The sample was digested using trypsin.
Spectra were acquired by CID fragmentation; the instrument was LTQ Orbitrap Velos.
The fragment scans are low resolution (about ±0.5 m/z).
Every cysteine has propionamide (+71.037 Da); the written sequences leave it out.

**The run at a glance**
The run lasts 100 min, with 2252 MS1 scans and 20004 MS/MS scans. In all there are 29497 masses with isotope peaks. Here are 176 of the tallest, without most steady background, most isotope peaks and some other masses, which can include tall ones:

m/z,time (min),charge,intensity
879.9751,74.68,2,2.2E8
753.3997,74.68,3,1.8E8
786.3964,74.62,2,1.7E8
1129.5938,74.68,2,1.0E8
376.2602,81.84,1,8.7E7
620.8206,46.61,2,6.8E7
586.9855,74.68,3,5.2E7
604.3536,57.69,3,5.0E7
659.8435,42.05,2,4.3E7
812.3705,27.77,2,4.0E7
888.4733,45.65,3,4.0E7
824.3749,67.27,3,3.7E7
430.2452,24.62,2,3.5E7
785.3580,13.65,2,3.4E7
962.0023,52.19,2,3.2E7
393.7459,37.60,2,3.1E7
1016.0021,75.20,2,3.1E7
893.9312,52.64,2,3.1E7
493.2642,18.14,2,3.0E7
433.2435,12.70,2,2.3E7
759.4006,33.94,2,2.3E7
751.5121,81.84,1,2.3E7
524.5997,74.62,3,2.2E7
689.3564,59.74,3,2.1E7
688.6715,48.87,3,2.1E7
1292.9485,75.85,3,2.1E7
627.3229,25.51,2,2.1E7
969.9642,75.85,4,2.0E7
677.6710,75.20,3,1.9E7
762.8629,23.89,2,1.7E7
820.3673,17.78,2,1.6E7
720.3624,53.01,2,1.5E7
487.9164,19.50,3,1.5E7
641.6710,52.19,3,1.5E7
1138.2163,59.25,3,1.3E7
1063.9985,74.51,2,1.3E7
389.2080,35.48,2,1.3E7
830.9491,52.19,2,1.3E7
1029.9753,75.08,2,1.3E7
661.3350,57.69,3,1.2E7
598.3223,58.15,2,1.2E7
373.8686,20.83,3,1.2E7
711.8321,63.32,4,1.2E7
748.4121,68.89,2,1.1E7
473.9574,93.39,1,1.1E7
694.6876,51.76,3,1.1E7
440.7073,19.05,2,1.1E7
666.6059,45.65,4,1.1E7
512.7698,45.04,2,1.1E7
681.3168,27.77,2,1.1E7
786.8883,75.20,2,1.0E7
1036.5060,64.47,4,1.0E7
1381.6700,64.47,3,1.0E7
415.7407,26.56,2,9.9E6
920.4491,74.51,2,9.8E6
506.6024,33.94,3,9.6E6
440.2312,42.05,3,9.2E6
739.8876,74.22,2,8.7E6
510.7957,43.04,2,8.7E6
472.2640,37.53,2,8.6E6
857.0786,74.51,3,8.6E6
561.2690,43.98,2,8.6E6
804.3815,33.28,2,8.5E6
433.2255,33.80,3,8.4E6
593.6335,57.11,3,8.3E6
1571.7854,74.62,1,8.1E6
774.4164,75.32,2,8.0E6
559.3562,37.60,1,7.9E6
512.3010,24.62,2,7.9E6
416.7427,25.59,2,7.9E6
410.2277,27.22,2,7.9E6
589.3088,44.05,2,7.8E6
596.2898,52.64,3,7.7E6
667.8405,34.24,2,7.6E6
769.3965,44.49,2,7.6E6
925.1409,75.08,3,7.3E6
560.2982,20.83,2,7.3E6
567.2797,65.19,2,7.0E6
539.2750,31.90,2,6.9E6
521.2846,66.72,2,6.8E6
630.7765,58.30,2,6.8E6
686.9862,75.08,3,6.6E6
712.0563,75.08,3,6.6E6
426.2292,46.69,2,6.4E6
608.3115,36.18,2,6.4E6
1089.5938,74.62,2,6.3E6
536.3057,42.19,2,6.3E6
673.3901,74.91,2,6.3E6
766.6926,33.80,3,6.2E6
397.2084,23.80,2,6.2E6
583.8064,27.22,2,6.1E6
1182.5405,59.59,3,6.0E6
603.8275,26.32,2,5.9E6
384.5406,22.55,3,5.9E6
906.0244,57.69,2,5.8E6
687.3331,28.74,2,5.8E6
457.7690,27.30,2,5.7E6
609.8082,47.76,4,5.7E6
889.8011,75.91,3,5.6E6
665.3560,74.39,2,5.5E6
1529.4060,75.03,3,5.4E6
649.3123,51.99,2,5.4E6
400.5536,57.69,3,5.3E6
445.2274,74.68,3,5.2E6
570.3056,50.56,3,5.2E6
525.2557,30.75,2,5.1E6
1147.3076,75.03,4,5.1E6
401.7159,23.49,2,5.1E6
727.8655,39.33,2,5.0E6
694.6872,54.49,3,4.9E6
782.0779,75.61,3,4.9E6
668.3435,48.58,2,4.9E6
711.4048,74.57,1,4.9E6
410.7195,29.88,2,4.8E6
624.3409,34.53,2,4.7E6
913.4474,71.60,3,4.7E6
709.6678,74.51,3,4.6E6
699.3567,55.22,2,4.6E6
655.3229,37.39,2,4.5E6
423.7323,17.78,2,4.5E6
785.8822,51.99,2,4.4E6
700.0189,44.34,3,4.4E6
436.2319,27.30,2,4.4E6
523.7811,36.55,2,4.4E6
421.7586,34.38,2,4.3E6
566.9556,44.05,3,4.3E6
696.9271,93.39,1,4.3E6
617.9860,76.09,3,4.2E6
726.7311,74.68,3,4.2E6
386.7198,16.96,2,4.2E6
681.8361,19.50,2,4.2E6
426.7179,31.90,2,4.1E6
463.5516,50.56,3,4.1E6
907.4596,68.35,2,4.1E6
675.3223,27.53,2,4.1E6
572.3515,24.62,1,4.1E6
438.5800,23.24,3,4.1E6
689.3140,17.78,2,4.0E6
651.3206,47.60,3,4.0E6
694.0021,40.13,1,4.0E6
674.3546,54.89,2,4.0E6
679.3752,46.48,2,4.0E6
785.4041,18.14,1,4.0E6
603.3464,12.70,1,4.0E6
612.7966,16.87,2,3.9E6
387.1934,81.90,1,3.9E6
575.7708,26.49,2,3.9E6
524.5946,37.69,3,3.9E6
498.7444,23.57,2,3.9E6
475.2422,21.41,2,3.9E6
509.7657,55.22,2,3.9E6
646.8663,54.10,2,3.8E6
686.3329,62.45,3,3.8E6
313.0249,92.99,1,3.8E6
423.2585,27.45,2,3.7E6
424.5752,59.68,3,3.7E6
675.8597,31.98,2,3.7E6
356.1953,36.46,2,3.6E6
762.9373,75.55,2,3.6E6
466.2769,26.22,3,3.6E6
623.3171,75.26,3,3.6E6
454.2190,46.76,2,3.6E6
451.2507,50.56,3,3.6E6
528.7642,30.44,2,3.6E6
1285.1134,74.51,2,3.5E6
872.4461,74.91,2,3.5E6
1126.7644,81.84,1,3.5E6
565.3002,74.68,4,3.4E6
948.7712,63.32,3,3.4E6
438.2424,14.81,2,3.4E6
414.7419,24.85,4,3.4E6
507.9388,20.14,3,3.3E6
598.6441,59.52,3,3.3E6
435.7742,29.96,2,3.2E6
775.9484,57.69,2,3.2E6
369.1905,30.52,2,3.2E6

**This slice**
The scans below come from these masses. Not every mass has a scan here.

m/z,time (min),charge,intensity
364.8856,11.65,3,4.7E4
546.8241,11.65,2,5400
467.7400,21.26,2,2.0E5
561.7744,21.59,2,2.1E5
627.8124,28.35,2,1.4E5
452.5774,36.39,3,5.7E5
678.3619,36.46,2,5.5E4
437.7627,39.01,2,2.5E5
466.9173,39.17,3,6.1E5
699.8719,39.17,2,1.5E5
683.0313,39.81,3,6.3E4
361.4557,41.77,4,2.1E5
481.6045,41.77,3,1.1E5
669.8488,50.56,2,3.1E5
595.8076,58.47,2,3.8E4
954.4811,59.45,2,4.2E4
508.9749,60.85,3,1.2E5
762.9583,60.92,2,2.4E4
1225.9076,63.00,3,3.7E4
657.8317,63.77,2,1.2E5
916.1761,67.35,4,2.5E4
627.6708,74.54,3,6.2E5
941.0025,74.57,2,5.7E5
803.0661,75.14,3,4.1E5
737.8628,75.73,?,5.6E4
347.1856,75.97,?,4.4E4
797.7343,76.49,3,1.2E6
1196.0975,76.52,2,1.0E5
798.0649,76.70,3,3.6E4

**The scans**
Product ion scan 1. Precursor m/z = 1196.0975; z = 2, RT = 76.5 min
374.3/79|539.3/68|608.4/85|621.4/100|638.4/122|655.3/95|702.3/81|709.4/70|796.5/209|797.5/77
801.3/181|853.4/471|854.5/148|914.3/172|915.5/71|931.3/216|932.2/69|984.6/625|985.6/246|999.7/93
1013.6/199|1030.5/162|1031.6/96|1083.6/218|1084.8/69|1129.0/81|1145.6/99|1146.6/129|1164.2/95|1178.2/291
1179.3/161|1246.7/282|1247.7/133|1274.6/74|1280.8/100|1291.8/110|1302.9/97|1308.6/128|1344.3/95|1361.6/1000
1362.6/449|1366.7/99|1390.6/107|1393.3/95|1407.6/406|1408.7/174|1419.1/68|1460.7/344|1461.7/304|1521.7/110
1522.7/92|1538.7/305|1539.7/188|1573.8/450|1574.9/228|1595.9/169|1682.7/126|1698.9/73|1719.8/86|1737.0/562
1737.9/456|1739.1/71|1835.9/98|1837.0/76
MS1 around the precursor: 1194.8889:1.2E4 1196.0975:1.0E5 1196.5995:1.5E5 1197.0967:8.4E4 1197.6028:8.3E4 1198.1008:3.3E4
Assigned peaks:
374.3	y3 +NLK
608.4	y5 +YA
709.4	y6 +T
796.5	y7 +S
853.4	y8 +G
984.6	y9 +M
1083.6	y10 +V
1246.7	y11 +Y
1361.6	y12 +D
1460.7	y13 +V
1573.8	y14 +L
1737.0	y15 +Y
1835.9	y16 +V
1146.6	y20++
655.3	b6
931.3	b8 +YL
1030.5	b9 +V
1145.6	b10 +D
1308.6	b11 +Y
1407.6	b12 +V
1538.7	b13 +M
1595.9	b14 +G
1682.7	b15 +S
1719.8	y15-NH3
539.3	b5-NH3
638.4	b6-NH3
801.3	b7-NH3
914.3	b8-NH3
1013.6	b9-NH3
1291.8	b11-NH3
1390.6	b12-NH3
1521.7	b13-NH3
797.5	y7 13C
854.5	y8 13C
915.5	b8-NH3 13C
932.2	b8 13C
985.6	y9 13C
1031.6	b9 13C
1084.8	y10 13C
1247.7	y11 13C
1362.6	y12 13C
1408.7	b12 13C
1461.7	y13 13C
1522.7	b13-NH3 13C
1539.7	b13 13C
1574.9	y14 13C
1737.9	y15 13C
1837.0	y16 13C
Ranked matches:
1. VDNNLVYLVDYVMGSTYANLK | very strong

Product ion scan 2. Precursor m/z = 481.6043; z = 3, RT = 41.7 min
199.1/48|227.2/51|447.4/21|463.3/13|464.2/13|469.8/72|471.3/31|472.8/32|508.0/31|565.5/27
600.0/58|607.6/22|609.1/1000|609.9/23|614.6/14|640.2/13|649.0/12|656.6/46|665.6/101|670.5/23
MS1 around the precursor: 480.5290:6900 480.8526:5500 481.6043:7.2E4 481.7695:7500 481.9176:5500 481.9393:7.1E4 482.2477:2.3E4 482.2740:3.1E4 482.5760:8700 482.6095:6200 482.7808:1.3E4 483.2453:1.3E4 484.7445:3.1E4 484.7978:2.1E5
Assigned peaks:
508.0	y9++
565.5	y10++ +D
609.1	y11++ +S
665.6	y12++ +L
227.2	b2 +LL
600.0	y11-H2O++
199.1	a2
Ranked matches:
1. LLSDGGLVEHFKK | very strong

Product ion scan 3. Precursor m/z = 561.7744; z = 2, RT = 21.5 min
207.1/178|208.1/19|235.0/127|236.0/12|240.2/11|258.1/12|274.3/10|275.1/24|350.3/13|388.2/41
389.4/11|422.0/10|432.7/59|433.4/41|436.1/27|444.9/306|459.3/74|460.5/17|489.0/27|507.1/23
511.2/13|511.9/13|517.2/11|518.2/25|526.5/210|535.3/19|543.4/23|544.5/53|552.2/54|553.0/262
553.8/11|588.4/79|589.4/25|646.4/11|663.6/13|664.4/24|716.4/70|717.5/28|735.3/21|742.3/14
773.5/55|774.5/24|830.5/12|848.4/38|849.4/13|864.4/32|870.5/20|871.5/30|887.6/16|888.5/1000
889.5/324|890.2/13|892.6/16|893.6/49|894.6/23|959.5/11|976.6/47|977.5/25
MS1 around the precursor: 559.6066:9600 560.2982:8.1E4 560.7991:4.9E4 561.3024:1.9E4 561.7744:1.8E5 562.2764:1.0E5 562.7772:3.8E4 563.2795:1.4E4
Assigned peaks:
275.1	y2 +QK
388.2	y3 +L
459.3	y4 +A
588.4	y5 +E
716.4	y6 +Q
773.5	y7 +G
888.5	y8 +N(deam)
444.9	y8++
526.5	y9++ +Y
235.0	b2 +AY
535.3	b5 +N(deam)GQ
664.4	b6 +E
735.3	b7 +A
848.4	b8 +L
976.6	b9 +Q
870.5	y8-H2O
871.5	y8-NH3
518.2	b5-NH3
207.1	a2
553.0	precursor-H2O++
389.4	y3 13C
460.5	y4 13C
589.4	y5 13C
774.5	y7 13C
849.4	b8 13C
889.5	y8 13C
977.5	b9 13C
Ranked matches:
1. AYN(deam)GQEALQK | very strong

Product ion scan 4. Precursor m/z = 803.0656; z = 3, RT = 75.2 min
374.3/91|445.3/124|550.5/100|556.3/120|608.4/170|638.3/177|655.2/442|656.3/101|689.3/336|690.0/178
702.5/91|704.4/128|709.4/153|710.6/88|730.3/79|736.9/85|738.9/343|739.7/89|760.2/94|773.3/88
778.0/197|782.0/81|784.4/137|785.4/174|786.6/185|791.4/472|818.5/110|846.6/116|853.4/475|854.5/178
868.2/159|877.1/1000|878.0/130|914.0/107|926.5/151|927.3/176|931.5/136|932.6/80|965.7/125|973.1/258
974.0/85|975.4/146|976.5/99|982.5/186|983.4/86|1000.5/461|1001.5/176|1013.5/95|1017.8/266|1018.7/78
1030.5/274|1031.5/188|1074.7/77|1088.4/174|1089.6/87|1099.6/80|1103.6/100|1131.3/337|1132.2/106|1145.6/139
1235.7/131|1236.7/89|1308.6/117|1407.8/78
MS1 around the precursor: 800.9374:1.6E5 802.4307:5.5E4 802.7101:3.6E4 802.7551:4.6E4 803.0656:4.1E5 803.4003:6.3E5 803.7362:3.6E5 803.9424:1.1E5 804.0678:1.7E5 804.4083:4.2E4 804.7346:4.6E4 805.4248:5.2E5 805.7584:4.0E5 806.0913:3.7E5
Against scan 1, the neutral mass is about 15.99 Da heavier. Recurring here: scan 1's b8, b9, b11, b12, y3, y5, y6 and y8. Shifted by that mass: that scan's y9 to 1000.5, y10 to 1099.6.
Assigned peaks:
374.3	y3 +NLK
445.3	y4 +A
608.4	y5 +Y
709.4	y6 +T
853.4	y8 +GS
1000.5	y9 +M(ox)
1099.6	y10 +V
550.5	y10++
689.3	y12++ +DY
738.9	y13++ +V
877.1	y15++ +YL
926.5	y16++ +V
556.3	b5
818.5	b7 +VY
931.5	b8 +L
1030.5	b9 +V
1308.6	b11 +DY
655.2	b11++
1407.8	b12 +V
704.4	b12++
778.0	b13++ +M(ox)
1074.7	b19++
1131.3	b20++ +L
786.6	y14-H2O++
638.3	b6-NH3
1013.5	b9-NH3
973.1	b17-H2O++
1145.6	b10 or y20-H2O++
710.6	y6 13C
854.5	y8 13C
932.6	b8 13C
1001.5	y9 13C
1031.5	b9 13C
Ranked matches:
1. VDNNLVYLVDYVM(ox)GSTYANLK | very strong

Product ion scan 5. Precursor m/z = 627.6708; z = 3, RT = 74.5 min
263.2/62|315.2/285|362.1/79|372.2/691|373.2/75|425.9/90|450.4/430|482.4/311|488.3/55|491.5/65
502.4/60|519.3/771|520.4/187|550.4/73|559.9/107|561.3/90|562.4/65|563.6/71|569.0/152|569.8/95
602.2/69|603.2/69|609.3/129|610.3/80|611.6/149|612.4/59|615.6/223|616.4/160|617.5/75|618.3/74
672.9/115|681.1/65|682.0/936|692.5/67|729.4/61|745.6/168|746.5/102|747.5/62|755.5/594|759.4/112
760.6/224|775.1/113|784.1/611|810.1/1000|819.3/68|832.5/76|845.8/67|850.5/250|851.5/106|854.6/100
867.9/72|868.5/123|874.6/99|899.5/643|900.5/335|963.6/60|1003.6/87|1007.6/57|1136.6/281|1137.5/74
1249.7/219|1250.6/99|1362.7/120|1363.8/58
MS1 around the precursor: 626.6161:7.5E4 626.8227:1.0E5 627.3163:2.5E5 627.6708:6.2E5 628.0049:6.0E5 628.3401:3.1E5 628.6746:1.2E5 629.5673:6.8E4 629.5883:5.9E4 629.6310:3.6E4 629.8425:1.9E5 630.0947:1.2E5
Assigned peaks:
315.2	y3 +PAK
372.2	y4 +G
519.3	y5 +F
745.6	y7 +IL
874.6	y8 +E
1003.6	y9 +E
760.6	y15++
810.1	y16++ +V
263.2	b2 +VY
362.1	b3 +V
1007.6	b10
1136.6	b11 +E
569.0	b11++
1249.7	b12 +I
1362.7	b13 +L
682.0	b13++
755.5	b14++ +F
784.1	b15++ +G
832.5	b16++ +P
559.9	b11-H2O++
775.1	b15-H2O++
373.2	y4 13C
746.5	y7 13C
1137.5	b11 13C
1250.6	b12 13C
1363.8	b13 13C
Ranked matches:
1. VYVGTTGSLEEILFGPAK | very strong

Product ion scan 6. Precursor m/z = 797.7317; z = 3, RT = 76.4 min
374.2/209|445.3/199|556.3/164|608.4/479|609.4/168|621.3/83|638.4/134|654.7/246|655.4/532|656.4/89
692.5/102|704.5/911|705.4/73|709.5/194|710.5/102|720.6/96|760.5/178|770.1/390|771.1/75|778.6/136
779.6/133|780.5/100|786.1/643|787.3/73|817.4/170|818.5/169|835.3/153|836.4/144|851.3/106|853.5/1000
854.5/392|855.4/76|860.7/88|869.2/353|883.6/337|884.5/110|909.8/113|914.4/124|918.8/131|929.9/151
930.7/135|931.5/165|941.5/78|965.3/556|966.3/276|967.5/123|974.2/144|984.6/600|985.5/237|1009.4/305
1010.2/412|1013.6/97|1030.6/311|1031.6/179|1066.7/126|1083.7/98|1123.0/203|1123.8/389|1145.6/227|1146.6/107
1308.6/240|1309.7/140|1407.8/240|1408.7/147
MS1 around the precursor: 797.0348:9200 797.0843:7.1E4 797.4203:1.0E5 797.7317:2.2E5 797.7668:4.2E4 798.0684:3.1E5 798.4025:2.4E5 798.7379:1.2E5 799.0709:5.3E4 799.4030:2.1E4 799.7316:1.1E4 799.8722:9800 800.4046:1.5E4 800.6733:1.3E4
The same neutral mass as scan 1, in a different charge state and at about the same time. Recurring here: that scan's b11, b12, y3, y5, y6, y8, y9 and y10.
Assigned peaks:
374.2	y3 +NLK
445.3	y4 +A
608.4	y5 +Y
709.5	y6 +T
853.5	y8 +GS
984.6	y9 +M
1083.7	y10 +V
787.3	y14++
869.2	y15++ +Y
918.8	y16++ +V
556.3	b5
655.4	b6 +V
931.5	b8 +YL
1030.6	b9 +V
1145.6	b10 +D
1308.6	b11 +Y
654.7	b11++
1407.8	b12 +V
704.5	b12++
770.1	b13++ +M
974.2	b17++
1009.4	b18++ +A
1066.7	b19++ +N
1123.0	b20++ +L
638.4	b6-NH3
1013.6	b9-NH3
883.6	b16-H2O++
965.3	b17-H2O++
778.6	y14-H2O++ or y7-H2O
609.4	y5 13C
656.4	b6 13C
710.5	y6 13C
854.5	y8 13C
985.5	y9 13C
1031.6	b9 13C
1309.7	b11 13C
1408.7	b12 13C
Ranked matches:
1. VDNNLVYLVDYVMGSTYANLK | very strong

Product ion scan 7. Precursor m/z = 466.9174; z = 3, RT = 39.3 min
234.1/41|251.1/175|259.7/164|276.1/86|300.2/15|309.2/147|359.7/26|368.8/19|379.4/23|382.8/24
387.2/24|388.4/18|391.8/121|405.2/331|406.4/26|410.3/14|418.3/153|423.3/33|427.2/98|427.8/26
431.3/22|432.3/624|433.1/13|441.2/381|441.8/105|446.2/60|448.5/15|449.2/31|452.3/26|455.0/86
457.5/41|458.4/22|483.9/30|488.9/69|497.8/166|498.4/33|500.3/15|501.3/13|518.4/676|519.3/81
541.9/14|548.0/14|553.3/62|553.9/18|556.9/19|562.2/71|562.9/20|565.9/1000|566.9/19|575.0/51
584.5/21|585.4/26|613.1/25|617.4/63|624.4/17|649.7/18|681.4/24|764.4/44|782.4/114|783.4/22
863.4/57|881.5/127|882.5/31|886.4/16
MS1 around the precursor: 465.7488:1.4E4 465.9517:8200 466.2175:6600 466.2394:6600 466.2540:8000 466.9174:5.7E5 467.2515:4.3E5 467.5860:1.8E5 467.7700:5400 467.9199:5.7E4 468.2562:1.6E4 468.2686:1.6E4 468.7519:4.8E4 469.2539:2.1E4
Assigned peaks:
276.1	y2 +TR
405.2	y3 +E
518.4	y4 +I
259.7	y4++
617.4	y5 +V
309.2	y5++
359.7	y6++ +T
575.0	y10++
251.1	b2 +IH
681.4	b6
782.4	b7 +T
391.8	b7++
881.5	b8 +V
441.2	b8++
497.8	b9++ +I
387.2	y3-H2O
565.9	y10-H2O++
764.4	b7-H2O
432.3	b8-H2O++
406.4	y3 13C
519.3	y4 13C
783.4	b7 13C
882.5	b8 13C
Ranked matches:
1. IHPFEGTVIETR | very strong

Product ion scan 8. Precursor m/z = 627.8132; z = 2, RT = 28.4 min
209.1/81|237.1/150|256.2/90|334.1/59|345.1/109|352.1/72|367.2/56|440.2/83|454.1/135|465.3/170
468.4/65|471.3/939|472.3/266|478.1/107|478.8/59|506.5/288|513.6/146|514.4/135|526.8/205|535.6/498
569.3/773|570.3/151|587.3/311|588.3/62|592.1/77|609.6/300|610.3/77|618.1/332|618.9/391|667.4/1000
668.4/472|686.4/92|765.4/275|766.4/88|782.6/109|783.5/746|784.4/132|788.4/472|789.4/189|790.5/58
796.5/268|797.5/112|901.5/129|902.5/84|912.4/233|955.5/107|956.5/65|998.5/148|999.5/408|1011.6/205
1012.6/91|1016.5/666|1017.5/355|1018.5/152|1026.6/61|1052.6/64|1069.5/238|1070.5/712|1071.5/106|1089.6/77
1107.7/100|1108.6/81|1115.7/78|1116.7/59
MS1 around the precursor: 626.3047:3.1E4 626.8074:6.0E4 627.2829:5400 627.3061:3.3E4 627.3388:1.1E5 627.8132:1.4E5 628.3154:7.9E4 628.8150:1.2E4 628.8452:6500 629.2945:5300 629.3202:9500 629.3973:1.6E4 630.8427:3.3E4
Assigned peaks:
367.2	y3 +GYK
468.4	y4 +T
569.3	y5 +T
668.4	y6 +V
783.5	y7 +N(deam)
912.4	y8 +E
999.5	y9 +S
1070.5	y10 +A
256.2	b3 +AIA
587.3	b6 +SEN(deam)
686.4	b7 +V
1108.6	b11
1052.6	y10-H2O
618.9	precursor-H2O++
588.3	b6 13C
784.4	y7 13C
1071.5	y10 13C
Ranked matches:
1. AIASEN(deam)VTTGYK | very strong

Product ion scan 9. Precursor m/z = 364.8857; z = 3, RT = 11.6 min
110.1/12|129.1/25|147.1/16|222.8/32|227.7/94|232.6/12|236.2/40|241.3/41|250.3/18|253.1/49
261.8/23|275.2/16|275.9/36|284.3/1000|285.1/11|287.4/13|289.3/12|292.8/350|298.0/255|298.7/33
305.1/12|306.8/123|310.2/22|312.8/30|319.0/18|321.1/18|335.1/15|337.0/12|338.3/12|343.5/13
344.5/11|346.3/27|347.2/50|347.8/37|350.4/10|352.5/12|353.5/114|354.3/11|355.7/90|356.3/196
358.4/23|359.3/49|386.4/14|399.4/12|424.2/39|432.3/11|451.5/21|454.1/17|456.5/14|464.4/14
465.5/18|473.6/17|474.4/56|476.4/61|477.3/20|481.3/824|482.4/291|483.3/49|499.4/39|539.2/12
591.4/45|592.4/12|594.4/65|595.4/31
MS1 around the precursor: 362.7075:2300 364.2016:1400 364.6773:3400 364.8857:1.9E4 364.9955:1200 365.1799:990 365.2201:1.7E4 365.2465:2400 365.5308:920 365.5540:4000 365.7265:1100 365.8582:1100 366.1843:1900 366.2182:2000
Assigned peaks:
310.2	y2 +YK
424.2	y3 +N
481.3	y4 +G
499.4	b4
306.8	b5++ +I
298.0	y5++ or b5-H2O++
482.4	y4 13C
Ranked matches:
1. KKEIIGNYK | very strong

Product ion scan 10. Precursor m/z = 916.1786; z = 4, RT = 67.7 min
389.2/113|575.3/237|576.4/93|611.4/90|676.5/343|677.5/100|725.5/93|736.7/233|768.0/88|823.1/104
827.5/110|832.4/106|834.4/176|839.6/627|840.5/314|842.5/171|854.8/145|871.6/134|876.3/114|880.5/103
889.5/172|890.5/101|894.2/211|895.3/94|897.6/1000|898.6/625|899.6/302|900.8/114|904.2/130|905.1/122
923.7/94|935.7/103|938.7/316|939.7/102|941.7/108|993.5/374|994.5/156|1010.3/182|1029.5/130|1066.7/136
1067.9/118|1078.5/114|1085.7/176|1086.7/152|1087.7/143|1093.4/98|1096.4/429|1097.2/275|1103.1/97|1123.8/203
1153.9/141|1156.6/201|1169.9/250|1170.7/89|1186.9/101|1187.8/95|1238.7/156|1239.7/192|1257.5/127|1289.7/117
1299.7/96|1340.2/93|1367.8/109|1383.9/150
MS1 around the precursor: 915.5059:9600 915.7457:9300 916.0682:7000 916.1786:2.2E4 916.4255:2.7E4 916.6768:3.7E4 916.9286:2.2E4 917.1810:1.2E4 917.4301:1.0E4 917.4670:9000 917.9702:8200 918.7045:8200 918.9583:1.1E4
Assigned peaks:
611.4	y5
725.5	y6 +N
1085.7	y10
1299.7	y12 +DV
1010.3	y18++
1096.4	y20++ +GD
1169.9	y21++ +M(ox)
842.5	y22+++ +W
897.6	b8
736.7	b13++
904.2	b16++ +GDY
1239.7	b22++
1153.9	b31+++
880.5	b8-NH3
938.7	b17-H2O++
941.7	y8 or b26+++
898.6	b8 13C
1086.7	y10 13C
Ranked matches:
1. GSIQNHFIPSGWM(ox)GDYSDLKIDVGSTDNPYFGK | very strong

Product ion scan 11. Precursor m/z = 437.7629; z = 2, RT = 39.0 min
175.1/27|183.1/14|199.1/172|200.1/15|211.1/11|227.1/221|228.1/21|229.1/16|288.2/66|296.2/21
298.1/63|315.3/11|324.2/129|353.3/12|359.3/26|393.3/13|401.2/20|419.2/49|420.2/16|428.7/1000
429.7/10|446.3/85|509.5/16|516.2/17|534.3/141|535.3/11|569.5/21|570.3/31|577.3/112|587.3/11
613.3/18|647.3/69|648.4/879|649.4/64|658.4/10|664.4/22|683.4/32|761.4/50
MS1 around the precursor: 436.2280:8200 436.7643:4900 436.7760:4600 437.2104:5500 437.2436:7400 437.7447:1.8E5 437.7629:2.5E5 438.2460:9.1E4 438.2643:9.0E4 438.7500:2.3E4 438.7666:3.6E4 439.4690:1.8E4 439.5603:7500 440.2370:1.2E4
Assigned peaks:
175.1	y1 +R
288.2	y2 +L
359.3	y3 +A
446.3	y4 +S
577.3	y5 +M
648.4	y6 +A
761.4	y7 +L
227.1	b2 +IL
298.1	b3 +A
587.3	b6 +MSA
570.3	b6-NH3
683.4	b7-NH3
199.1	a2
401.2	a4
428.7	precursor-H2O++
649.4	y6 13C
Ranked matches:
1. ILAMSALR | very strong

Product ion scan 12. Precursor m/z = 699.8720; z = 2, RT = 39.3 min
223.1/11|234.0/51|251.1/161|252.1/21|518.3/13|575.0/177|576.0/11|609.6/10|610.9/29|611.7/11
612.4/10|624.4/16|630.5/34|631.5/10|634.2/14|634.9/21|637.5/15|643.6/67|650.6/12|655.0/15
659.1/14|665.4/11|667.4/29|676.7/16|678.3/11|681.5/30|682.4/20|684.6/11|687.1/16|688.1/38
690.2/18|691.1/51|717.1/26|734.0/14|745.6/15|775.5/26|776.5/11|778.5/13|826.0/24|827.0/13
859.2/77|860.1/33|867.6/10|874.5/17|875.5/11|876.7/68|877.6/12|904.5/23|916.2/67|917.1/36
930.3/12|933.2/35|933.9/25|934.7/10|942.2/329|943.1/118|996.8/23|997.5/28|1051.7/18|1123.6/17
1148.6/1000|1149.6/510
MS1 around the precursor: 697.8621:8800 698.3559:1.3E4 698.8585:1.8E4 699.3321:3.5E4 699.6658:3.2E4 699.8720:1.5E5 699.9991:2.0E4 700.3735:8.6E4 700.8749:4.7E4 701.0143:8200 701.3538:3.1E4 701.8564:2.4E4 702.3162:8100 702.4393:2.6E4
Same neutral mass as scan 7, in a different charge state and at about the same time. Recurring here: that scan's b2, b6 and y10++.
Assigned peaks:
775.5	y7
904.5	y8 +E
1148.6	y10 +PF
575.0	y10++
643.6	y11++ +H
251.1	b2 +IH
681.5	b6
691.1	precursor-H2O++
776.5	y7 13C
1149.6	y10 13C
Ranked matches:
1. IHPFEGTVIETR | very strong

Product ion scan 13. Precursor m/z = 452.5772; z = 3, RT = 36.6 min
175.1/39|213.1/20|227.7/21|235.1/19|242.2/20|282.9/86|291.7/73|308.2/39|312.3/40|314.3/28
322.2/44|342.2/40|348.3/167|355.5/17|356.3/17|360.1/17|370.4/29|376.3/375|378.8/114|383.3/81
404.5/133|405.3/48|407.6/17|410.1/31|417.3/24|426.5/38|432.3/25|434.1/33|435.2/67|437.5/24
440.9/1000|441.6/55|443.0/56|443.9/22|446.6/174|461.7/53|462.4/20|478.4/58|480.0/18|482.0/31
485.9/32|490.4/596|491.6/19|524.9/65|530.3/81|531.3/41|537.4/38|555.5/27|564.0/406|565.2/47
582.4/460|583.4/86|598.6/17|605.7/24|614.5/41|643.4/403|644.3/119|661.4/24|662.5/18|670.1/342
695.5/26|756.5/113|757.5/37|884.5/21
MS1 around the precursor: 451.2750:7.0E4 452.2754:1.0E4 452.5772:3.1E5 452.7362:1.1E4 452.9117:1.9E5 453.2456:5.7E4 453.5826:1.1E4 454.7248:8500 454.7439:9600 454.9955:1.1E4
Assigned peaks:
175.1	y1 +R
312.3	y2 +H
383.3	y3 +A
582.4	y5 +QA
695.5	y6 +I
348.3	y6++
461.7	y8++ +NI
490.4	y9++ +G
564.0	y10++ +F
376.3	y10+++
614.5	y11++ +T
434.1	b4
661.4	b6 +NI
417.3	b4-NH3
530.3	b5-H2O
756.5	b7-H2O
378.8	b7-H2O++
884.5	b8-H2O
404.5	y7++ or y11-NH3+++
446.6	precursor-H2O+++
583.4	y5 13C
757.5	b7-H2O 13C
Ranked matches:
1. QTFGNIIQAAHR | very strong

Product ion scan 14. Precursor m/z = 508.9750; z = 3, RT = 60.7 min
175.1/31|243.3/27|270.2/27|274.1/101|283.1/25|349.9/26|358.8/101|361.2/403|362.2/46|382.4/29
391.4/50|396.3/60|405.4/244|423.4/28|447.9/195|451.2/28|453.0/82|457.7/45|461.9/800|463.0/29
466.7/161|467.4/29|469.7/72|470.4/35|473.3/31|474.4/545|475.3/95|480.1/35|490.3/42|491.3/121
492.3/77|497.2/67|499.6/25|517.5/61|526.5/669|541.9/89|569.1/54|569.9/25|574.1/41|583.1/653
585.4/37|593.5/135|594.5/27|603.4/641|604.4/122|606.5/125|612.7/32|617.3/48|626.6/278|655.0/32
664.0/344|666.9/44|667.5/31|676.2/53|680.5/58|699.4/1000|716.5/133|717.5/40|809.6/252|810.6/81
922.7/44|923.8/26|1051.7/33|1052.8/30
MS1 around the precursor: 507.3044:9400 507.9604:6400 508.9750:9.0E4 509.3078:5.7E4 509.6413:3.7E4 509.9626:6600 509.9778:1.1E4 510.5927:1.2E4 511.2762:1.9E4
Assigned peaks:
274.1	y2 +VR
361.2	y3 +S
474.4	y4 +L
603.4	y5 +E
716.5	y6 +L
358.8	y6++
423.4	y7++ +E
466.7	y8++ +S
270.2	b2 +LR
593.5	b5 +LPI
680.5	b6 +S
809.6	b7 +E
405.4	b7++
922.7	b8 +L
461.9	b8++
1051.7	b9 +E
526.5	b9++
583.1	b10++ +L
626.6	b11++ +S
585.4	y5-H2O
699.4	y6-NH3
396.3	b7-H2O++
453.0	b8-H2O++
362.2	y3 13C
475.3	y4 13C
594.5	b5 13C
604.4	y5 13C
717.5	y6 13C
810.6	b7 13C
923.8	b8 13C
Ranked matches:
1. LRLPISELELSVR | very strong

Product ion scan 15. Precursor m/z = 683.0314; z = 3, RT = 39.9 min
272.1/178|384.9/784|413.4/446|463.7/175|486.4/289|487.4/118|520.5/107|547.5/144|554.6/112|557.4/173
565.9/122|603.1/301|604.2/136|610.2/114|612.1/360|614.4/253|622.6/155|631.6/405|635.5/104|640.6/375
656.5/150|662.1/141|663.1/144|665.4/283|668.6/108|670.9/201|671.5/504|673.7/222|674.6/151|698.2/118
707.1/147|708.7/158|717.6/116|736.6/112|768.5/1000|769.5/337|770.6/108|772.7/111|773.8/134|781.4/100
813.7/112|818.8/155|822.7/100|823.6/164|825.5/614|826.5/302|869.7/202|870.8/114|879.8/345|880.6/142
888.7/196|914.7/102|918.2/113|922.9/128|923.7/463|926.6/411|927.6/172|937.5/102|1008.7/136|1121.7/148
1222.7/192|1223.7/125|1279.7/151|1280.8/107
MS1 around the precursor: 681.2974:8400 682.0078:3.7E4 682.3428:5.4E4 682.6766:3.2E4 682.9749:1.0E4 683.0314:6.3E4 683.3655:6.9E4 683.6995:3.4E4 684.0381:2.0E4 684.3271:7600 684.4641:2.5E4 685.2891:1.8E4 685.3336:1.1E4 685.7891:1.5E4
Assigned peaks:
272.1	y2 +PR
486.4	y4 +TI
557.4	y5 +A
614.4	y6 +G
671.5	y7 +G
768.5	y8 +P
384.9	y8++
825.5	y9 +G
413.4	y9++
926.6	y10 +T
463.7	y10++
520.5	y11++ +L
656.5	y14++ +GSQ
707.1	y15++ +T
1008.7	b9
1121.7	b10 +L
1222.7	b11 +T
612.1	b11++
1279.7	b12 +G
640.6	b12++
717.6	b14++ +PG
781.4	b16++ +GA
888.7	b18++ +TI
869.7	y18-H2O++
603.1	b11-H2O++
631.6	b12-H2O++
772.7	b16-H2O++
487.4	y4 13C
769.5	y8 13C
826.5	y9 13C
927.6	y10 13C
1223.7	b11 13C
1280.8	b12 13C
Ranked matches:
1. YKITETGSQLTGPGGATIPR | very strong

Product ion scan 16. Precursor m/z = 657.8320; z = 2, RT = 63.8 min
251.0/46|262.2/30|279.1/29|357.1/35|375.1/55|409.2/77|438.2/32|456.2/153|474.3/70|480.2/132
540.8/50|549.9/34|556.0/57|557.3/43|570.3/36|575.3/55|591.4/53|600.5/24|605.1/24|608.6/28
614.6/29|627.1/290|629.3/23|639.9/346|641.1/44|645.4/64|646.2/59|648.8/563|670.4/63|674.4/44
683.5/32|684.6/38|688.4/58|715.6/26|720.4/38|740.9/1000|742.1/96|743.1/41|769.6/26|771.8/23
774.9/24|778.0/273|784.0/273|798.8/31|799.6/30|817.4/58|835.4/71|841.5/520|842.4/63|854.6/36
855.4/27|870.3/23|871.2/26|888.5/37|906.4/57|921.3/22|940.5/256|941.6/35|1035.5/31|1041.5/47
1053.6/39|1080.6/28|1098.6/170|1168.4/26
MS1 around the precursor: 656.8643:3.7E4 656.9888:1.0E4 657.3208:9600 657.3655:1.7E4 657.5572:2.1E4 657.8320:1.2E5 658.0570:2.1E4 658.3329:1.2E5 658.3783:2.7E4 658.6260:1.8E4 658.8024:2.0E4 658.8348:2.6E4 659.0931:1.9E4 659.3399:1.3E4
Assigned peaks:
262.2	y2 +DK
409.2	y3 +F
480.2	y4 +A
627.1	y5 +F
841.5	y7 +TL
940.5	y8 +V
1041.5	y9 +T
1098.6	y10 +G
375.1	b4
474.3	b5 +V
575.3	b6 +T
688.4	b7 +L
835.4	b8 +F
906.4	b9 +A
1053.6	b10 +F
1080.6	y10-H2O
357.1	b4-H2O
456.2	b5-H2O
557.3	b6-H2O
670.4	b7-H2O
817.4	b8-H2O
888.5	b9-H2O
1035.5	b10-H2O
648.8	precursor-H2O++
842.4	y7 13C
941.6	y8 13C
Ranked matches:
1. DTGTVTLFAFDK | very strong

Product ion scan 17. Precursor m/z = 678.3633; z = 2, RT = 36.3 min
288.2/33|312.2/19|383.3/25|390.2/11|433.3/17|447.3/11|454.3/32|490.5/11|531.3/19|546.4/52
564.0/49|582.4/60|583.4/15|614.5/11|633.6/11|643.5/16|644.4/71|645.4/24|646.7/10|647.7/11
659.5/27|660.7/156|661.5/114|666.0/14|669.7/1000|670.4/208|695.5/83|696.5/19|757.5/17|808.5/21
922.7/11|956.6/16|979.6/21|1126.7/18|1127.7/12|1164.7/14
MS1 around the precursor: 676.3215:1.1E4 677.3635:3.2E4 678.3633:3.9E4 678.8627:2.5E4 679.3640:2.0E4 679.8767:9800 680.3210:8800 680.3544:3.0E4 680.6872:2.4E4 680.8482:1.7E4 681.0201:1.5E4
The same neutral mass as scan 13, at another charge and at about the same time. Recurring here: that scan's y3, y5, y6 and y10++.
Assigned peaks:
383.3	y3 +AHR
454.3	y4 +A
582.4	y5 +Q
695.5	y6 +I
808.5	y7 +I
979.6	y9 +GN
564.0	y10++ +F
644.4	b6-NH3
669.7	precursor-H2O++
583.4	y5 13C
645.4	b6-NH3 13C
696.5	y6 13C
Ranked matches:
1. QTFGNIIQAAHR | very strong

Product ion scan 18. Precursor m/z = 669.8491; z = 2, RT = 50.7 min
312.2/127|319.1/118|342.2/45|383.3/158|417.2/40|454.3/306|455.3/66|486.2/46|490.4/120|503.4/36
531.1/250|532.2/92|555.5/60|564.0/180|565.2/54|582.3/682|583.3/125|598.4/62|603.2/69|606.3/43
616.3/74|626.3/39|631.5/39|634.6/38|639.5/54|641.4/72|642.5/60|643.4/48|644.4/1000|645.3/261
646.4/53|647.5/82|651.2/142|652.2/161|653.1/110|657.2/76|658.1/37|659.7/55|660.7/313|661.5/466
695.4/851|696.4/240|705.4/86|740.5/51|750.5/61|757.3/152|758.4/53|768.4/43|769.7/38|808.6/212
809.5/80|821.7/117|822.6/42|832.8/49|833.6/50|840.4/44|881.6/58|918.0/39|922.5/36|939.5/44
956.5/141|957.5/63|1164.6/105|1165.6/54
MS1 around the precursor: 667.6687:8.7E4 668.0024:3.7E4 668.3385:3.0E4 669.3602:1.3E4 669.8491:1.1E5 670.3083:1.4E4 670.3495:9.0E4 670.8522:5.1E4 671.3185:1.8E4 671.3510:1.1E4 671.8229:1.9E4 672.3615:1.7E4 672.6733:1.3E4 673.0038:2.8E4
Compared with scan 13, this peptide measures about 17.03 Da lighter. Shared peaks include scan 13's y2, y3, y5, y6, y9++ and y10++. Moved by the same mass: that scan's b4 to 417.2, b6 to 644.4.
Assigned peaks:
312.2	y2 +HR
383.3	y3 +A
454.3	y4 +A
582.3	y5 +Q
695.4	y6 +I
808.6	y7 +I
922.5	y8 +N
490.4	y9++ +G
564.0	y10++ +F
417.2	b4
531.1	b5 +N
644.4	b6 +I
757.3	b7 +I
956.5	b9 +QA
1164.6	b11 +AH
565.2	y5-NH3
342.2	b3-H2O
626.3	b6-H2O
740.5	b7-NH3
939.5	b9-NH3
616.3	a6
660.7	precursor-H2O++
455.3	y4 13C
532.2	b5 13C
583.3	y5 13C
645.3	b6 13C
696.4	y6 13C
758.4	b7 13C
809.5	y7 13C
957.5	b9 13C
1165.6	b11 13C
Ranked matches:
1. (pyro)-QTFGNIIQAAHR | very strong

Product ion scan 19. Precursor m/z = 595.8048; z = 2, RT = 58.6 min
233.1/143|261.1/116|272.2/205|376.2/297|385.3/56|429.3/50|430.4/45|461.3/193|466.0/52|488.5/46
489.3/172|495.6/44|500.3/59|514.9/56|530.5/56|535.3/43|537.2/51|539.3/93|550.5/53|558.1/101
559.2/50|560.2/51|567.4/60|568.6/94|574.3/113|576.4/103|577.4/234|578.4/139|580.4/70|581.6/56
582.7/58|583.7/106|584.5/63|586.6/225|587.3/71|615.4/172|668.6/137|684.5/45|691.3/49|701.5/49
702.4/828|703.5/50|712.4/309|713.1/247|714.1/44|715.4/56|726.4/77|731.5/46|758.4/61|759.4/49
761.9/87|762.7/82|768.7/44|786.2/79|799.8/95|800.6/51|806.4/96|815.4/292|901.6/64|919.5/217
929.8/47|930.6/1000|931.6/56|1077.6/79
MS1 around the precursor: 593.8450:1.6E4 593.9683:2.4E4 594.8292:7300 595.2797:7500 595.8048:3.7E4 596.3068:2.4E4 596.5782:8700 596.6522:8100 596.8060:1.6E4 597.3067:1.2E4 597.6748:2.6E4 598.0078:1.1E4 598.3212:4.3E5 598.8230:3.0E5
Assigned peaks: no ion series assigned
Ranked matches: no peptide assigned

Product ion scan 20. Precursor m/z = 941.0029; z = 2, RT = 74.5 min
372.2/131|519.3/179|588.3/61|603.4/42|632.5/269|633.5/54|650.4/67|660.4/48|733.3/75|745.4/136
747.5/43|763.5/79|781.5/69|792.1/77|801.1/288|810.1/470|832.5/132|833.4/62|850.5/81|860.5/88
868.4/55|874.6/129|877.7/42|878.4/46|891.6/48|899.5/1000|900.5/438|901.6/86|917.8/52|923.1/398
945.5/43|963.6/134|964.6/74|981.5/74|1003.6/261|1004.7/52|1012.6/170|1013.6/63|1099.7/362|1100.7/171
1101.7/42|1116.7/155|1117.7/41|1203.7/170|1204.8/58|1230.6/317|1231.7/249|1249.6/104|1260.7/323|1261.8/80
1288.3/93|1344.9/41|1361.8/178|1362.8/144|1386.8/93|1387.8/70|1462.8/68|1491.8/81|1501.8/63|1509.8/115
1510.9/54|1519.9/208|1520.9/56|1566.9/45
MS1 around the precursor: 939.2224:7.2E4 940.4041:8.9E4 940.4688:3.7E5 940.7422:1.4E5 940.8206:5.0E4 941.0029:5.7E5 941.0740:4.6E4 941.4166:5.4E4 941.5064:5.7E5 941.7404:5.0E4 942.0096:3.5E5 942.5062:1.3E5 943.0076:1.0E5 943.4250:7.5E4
Same neutral mass as scan 5, at another charge and at about the same time. Recurring here: scan 5's b12, b13, y4, y5, y8, y9 and y16++.
Assigned peaks:
372.2	y4
519.3	y5 +F
632.5	y6 +L
874.6	y8 +EI
1003.6	y9 +E
1116.7	y10 +L
1203.7	y11 +S
1260.7	y12 +G
1361.8	y13 +T
1462.8	y14 +T
1519.9	y15 +G
810.1	y16++ +V
891.6	y17++ +Y
878.4	b9
1249.6	b12 +EEI
1362.8	b13 +L
1509.8	b14 +F
1566.9	b15 +G
1099.7	y10-NH3
1501.8	y15-H2O
801.1	y16-H2O++
603.4	b6-H2O
660.4	b7-H2O
747.5	b8-H2O
860.5	b9-H2O
1491.8	b14-H2O
650.4	a7
633.5	y6 13C
1004.7	y9 13C
1100.7	y10-NH3 13C
1117.7	y10 13C
1204.8	y11 13C
1261.8	y12 13C
1510.9	b14 13C
1520.9	y15 13C
Ranked matches:
1. VYVGTTGSLEEILFGPAK | very strong

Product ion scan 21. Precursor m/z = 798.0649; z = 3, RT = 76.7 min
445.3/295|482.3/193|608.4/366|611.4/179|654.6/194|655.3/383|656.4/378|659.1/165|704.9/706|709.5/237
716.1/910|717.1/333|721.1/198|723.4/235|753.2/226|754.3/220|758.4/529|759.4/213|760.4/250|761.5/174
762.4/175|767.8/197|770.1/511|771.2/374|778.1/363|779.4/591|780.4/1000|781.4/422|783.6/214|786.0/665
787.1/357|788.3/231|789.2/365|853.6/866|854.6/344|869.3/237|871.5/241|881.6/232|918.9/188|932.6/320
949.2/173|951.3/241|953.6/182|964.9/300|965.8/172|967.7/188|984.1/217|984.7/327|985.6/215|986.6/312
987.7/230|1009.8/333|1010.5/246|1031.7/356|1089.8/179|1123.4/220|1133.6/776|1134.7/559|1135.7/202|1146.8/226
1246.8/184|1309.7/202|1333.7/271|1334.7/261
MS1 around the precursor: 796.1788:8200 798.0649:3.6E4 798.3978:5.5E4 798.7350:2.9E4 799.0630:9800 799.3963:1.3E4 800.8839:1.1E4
Assigned peaks:
445.3	y4
608.4	y5 +Y
709.5	y6 +T
853.6	y8 +GS
984.7	y9 +M
1246.8	y11 +YV
869.3	y15++
918.9	y16++ +V
1089.8	y19++ +NN(deam)L
932.6	b8
1031.7	b9 +V
1309.7	b11 +DY
655.3	b11++
704.9	b12++ +V
854.6	y8 13C
985.6	y9 13C
Ranked matches:
1. VDNN(deam)LVYLVDYVMGSTYANLK | weak
2. VDN(deam)NLVYLVDYVMGSTYANLK | weak

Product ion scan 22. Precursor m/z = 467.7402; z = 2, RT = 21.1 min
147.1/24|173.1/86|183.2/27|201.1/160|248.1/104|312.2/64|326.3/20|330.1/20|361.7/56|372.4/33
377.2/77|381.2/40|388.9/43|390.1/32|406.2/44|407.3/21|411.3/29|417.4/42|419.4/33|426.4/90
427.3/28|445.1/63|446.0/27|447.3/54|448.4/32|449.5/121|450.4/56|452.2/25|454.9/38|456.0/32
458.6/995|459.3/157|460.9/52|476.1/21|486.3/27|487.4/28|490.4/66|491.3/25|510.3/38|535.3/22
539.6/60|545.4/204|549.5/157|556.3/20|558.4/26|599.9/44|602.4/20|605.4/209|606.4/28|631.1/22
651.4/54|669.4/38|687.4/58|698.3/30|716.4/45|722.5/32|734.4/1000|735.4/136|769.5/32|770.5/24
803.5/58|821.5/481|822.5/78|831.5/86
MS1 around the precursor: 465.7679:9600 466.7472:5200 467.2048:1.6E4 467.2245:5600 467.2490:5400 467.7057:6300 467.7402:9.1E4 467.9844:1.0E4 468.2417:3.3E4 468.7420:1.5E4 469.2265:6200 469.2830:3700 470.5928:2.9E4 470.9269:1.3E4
Assigned peaks:
147.1	y1 +K
248.1	y2 +T
377.2	y3 +E
490.4	y4 +L
605.4	y5 +D
734.4	y6 +E
821.5	y7 +S
201.1	b2 +LS
330.1	b3 +E
558.4	b5 +DL
687.4	b6 +E
716.4	y6-H2O
803.5	y7-H2O
183.2	b2-H2O
312.2	b3-H2O
669.4	b6-H2O
173.1	a2
458.6	precursor-H2O++
491.3	y4 13C
606.4	y5 13C
735.4	y6 13C
822.5	y7 13C
Ranked matches:
1. LSEDLETK | very strong

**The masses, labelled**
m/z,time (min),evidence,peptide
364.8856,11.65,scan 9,KKEIIGNYK
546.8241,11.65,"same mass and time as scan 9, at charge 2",KKEIIGNYK
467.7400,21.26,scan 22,LSEDLETK
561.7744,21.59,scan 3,AYN(deam)GQEALQK
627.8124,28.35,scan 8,AIASEN(deam)VTTGYK
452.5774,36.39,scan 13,QTFGNIIQAAHR
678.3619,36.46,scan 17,QTFGNIIQAAHR
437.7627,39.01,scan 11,ILAMSALR
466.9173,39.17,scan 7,IHPFEGTVIETR
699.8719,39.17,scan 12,IHPFEGTVIETR
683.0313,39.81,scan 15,YKITETGSQLTGPGGATIPR
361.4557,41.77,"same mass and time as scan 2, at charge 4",LLSDGGLVEHFKK
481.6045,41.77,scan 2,LLSDGGLVEHFKK
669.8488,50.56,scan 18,(pyro)-QTFGNIIQAAHR
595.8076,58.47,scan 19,unknown
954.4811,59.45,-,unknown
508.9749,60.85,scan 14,LRLPISELELSVR
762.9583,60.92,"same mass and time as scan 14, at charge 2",LRLPISELELSVR
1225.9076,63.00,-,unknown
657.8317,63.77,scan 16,DTGTVTLFAFDK
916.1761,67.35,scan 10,GSIQNHFIPSGWM(ox)GDYSDLKIDVGSTDNPYFGK
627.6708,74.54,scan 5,VYVGTTGSLEEILFGPAK
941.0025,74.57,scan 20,VYVGTTGSLEEILFGPAK
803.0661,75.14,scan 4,VDNNLVYLVDYVM(ox)GSTYANLK
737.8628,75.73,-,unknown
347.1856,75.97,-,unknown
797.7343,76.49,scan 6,VDNNLVYLVDYVMGSTYANLK
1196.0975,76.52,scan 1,VDNNLVYLVDYVMGSTYANLK
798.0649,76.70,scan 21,VDNN(deam)LVYLVDYVMGSTYANLK (site uncertain)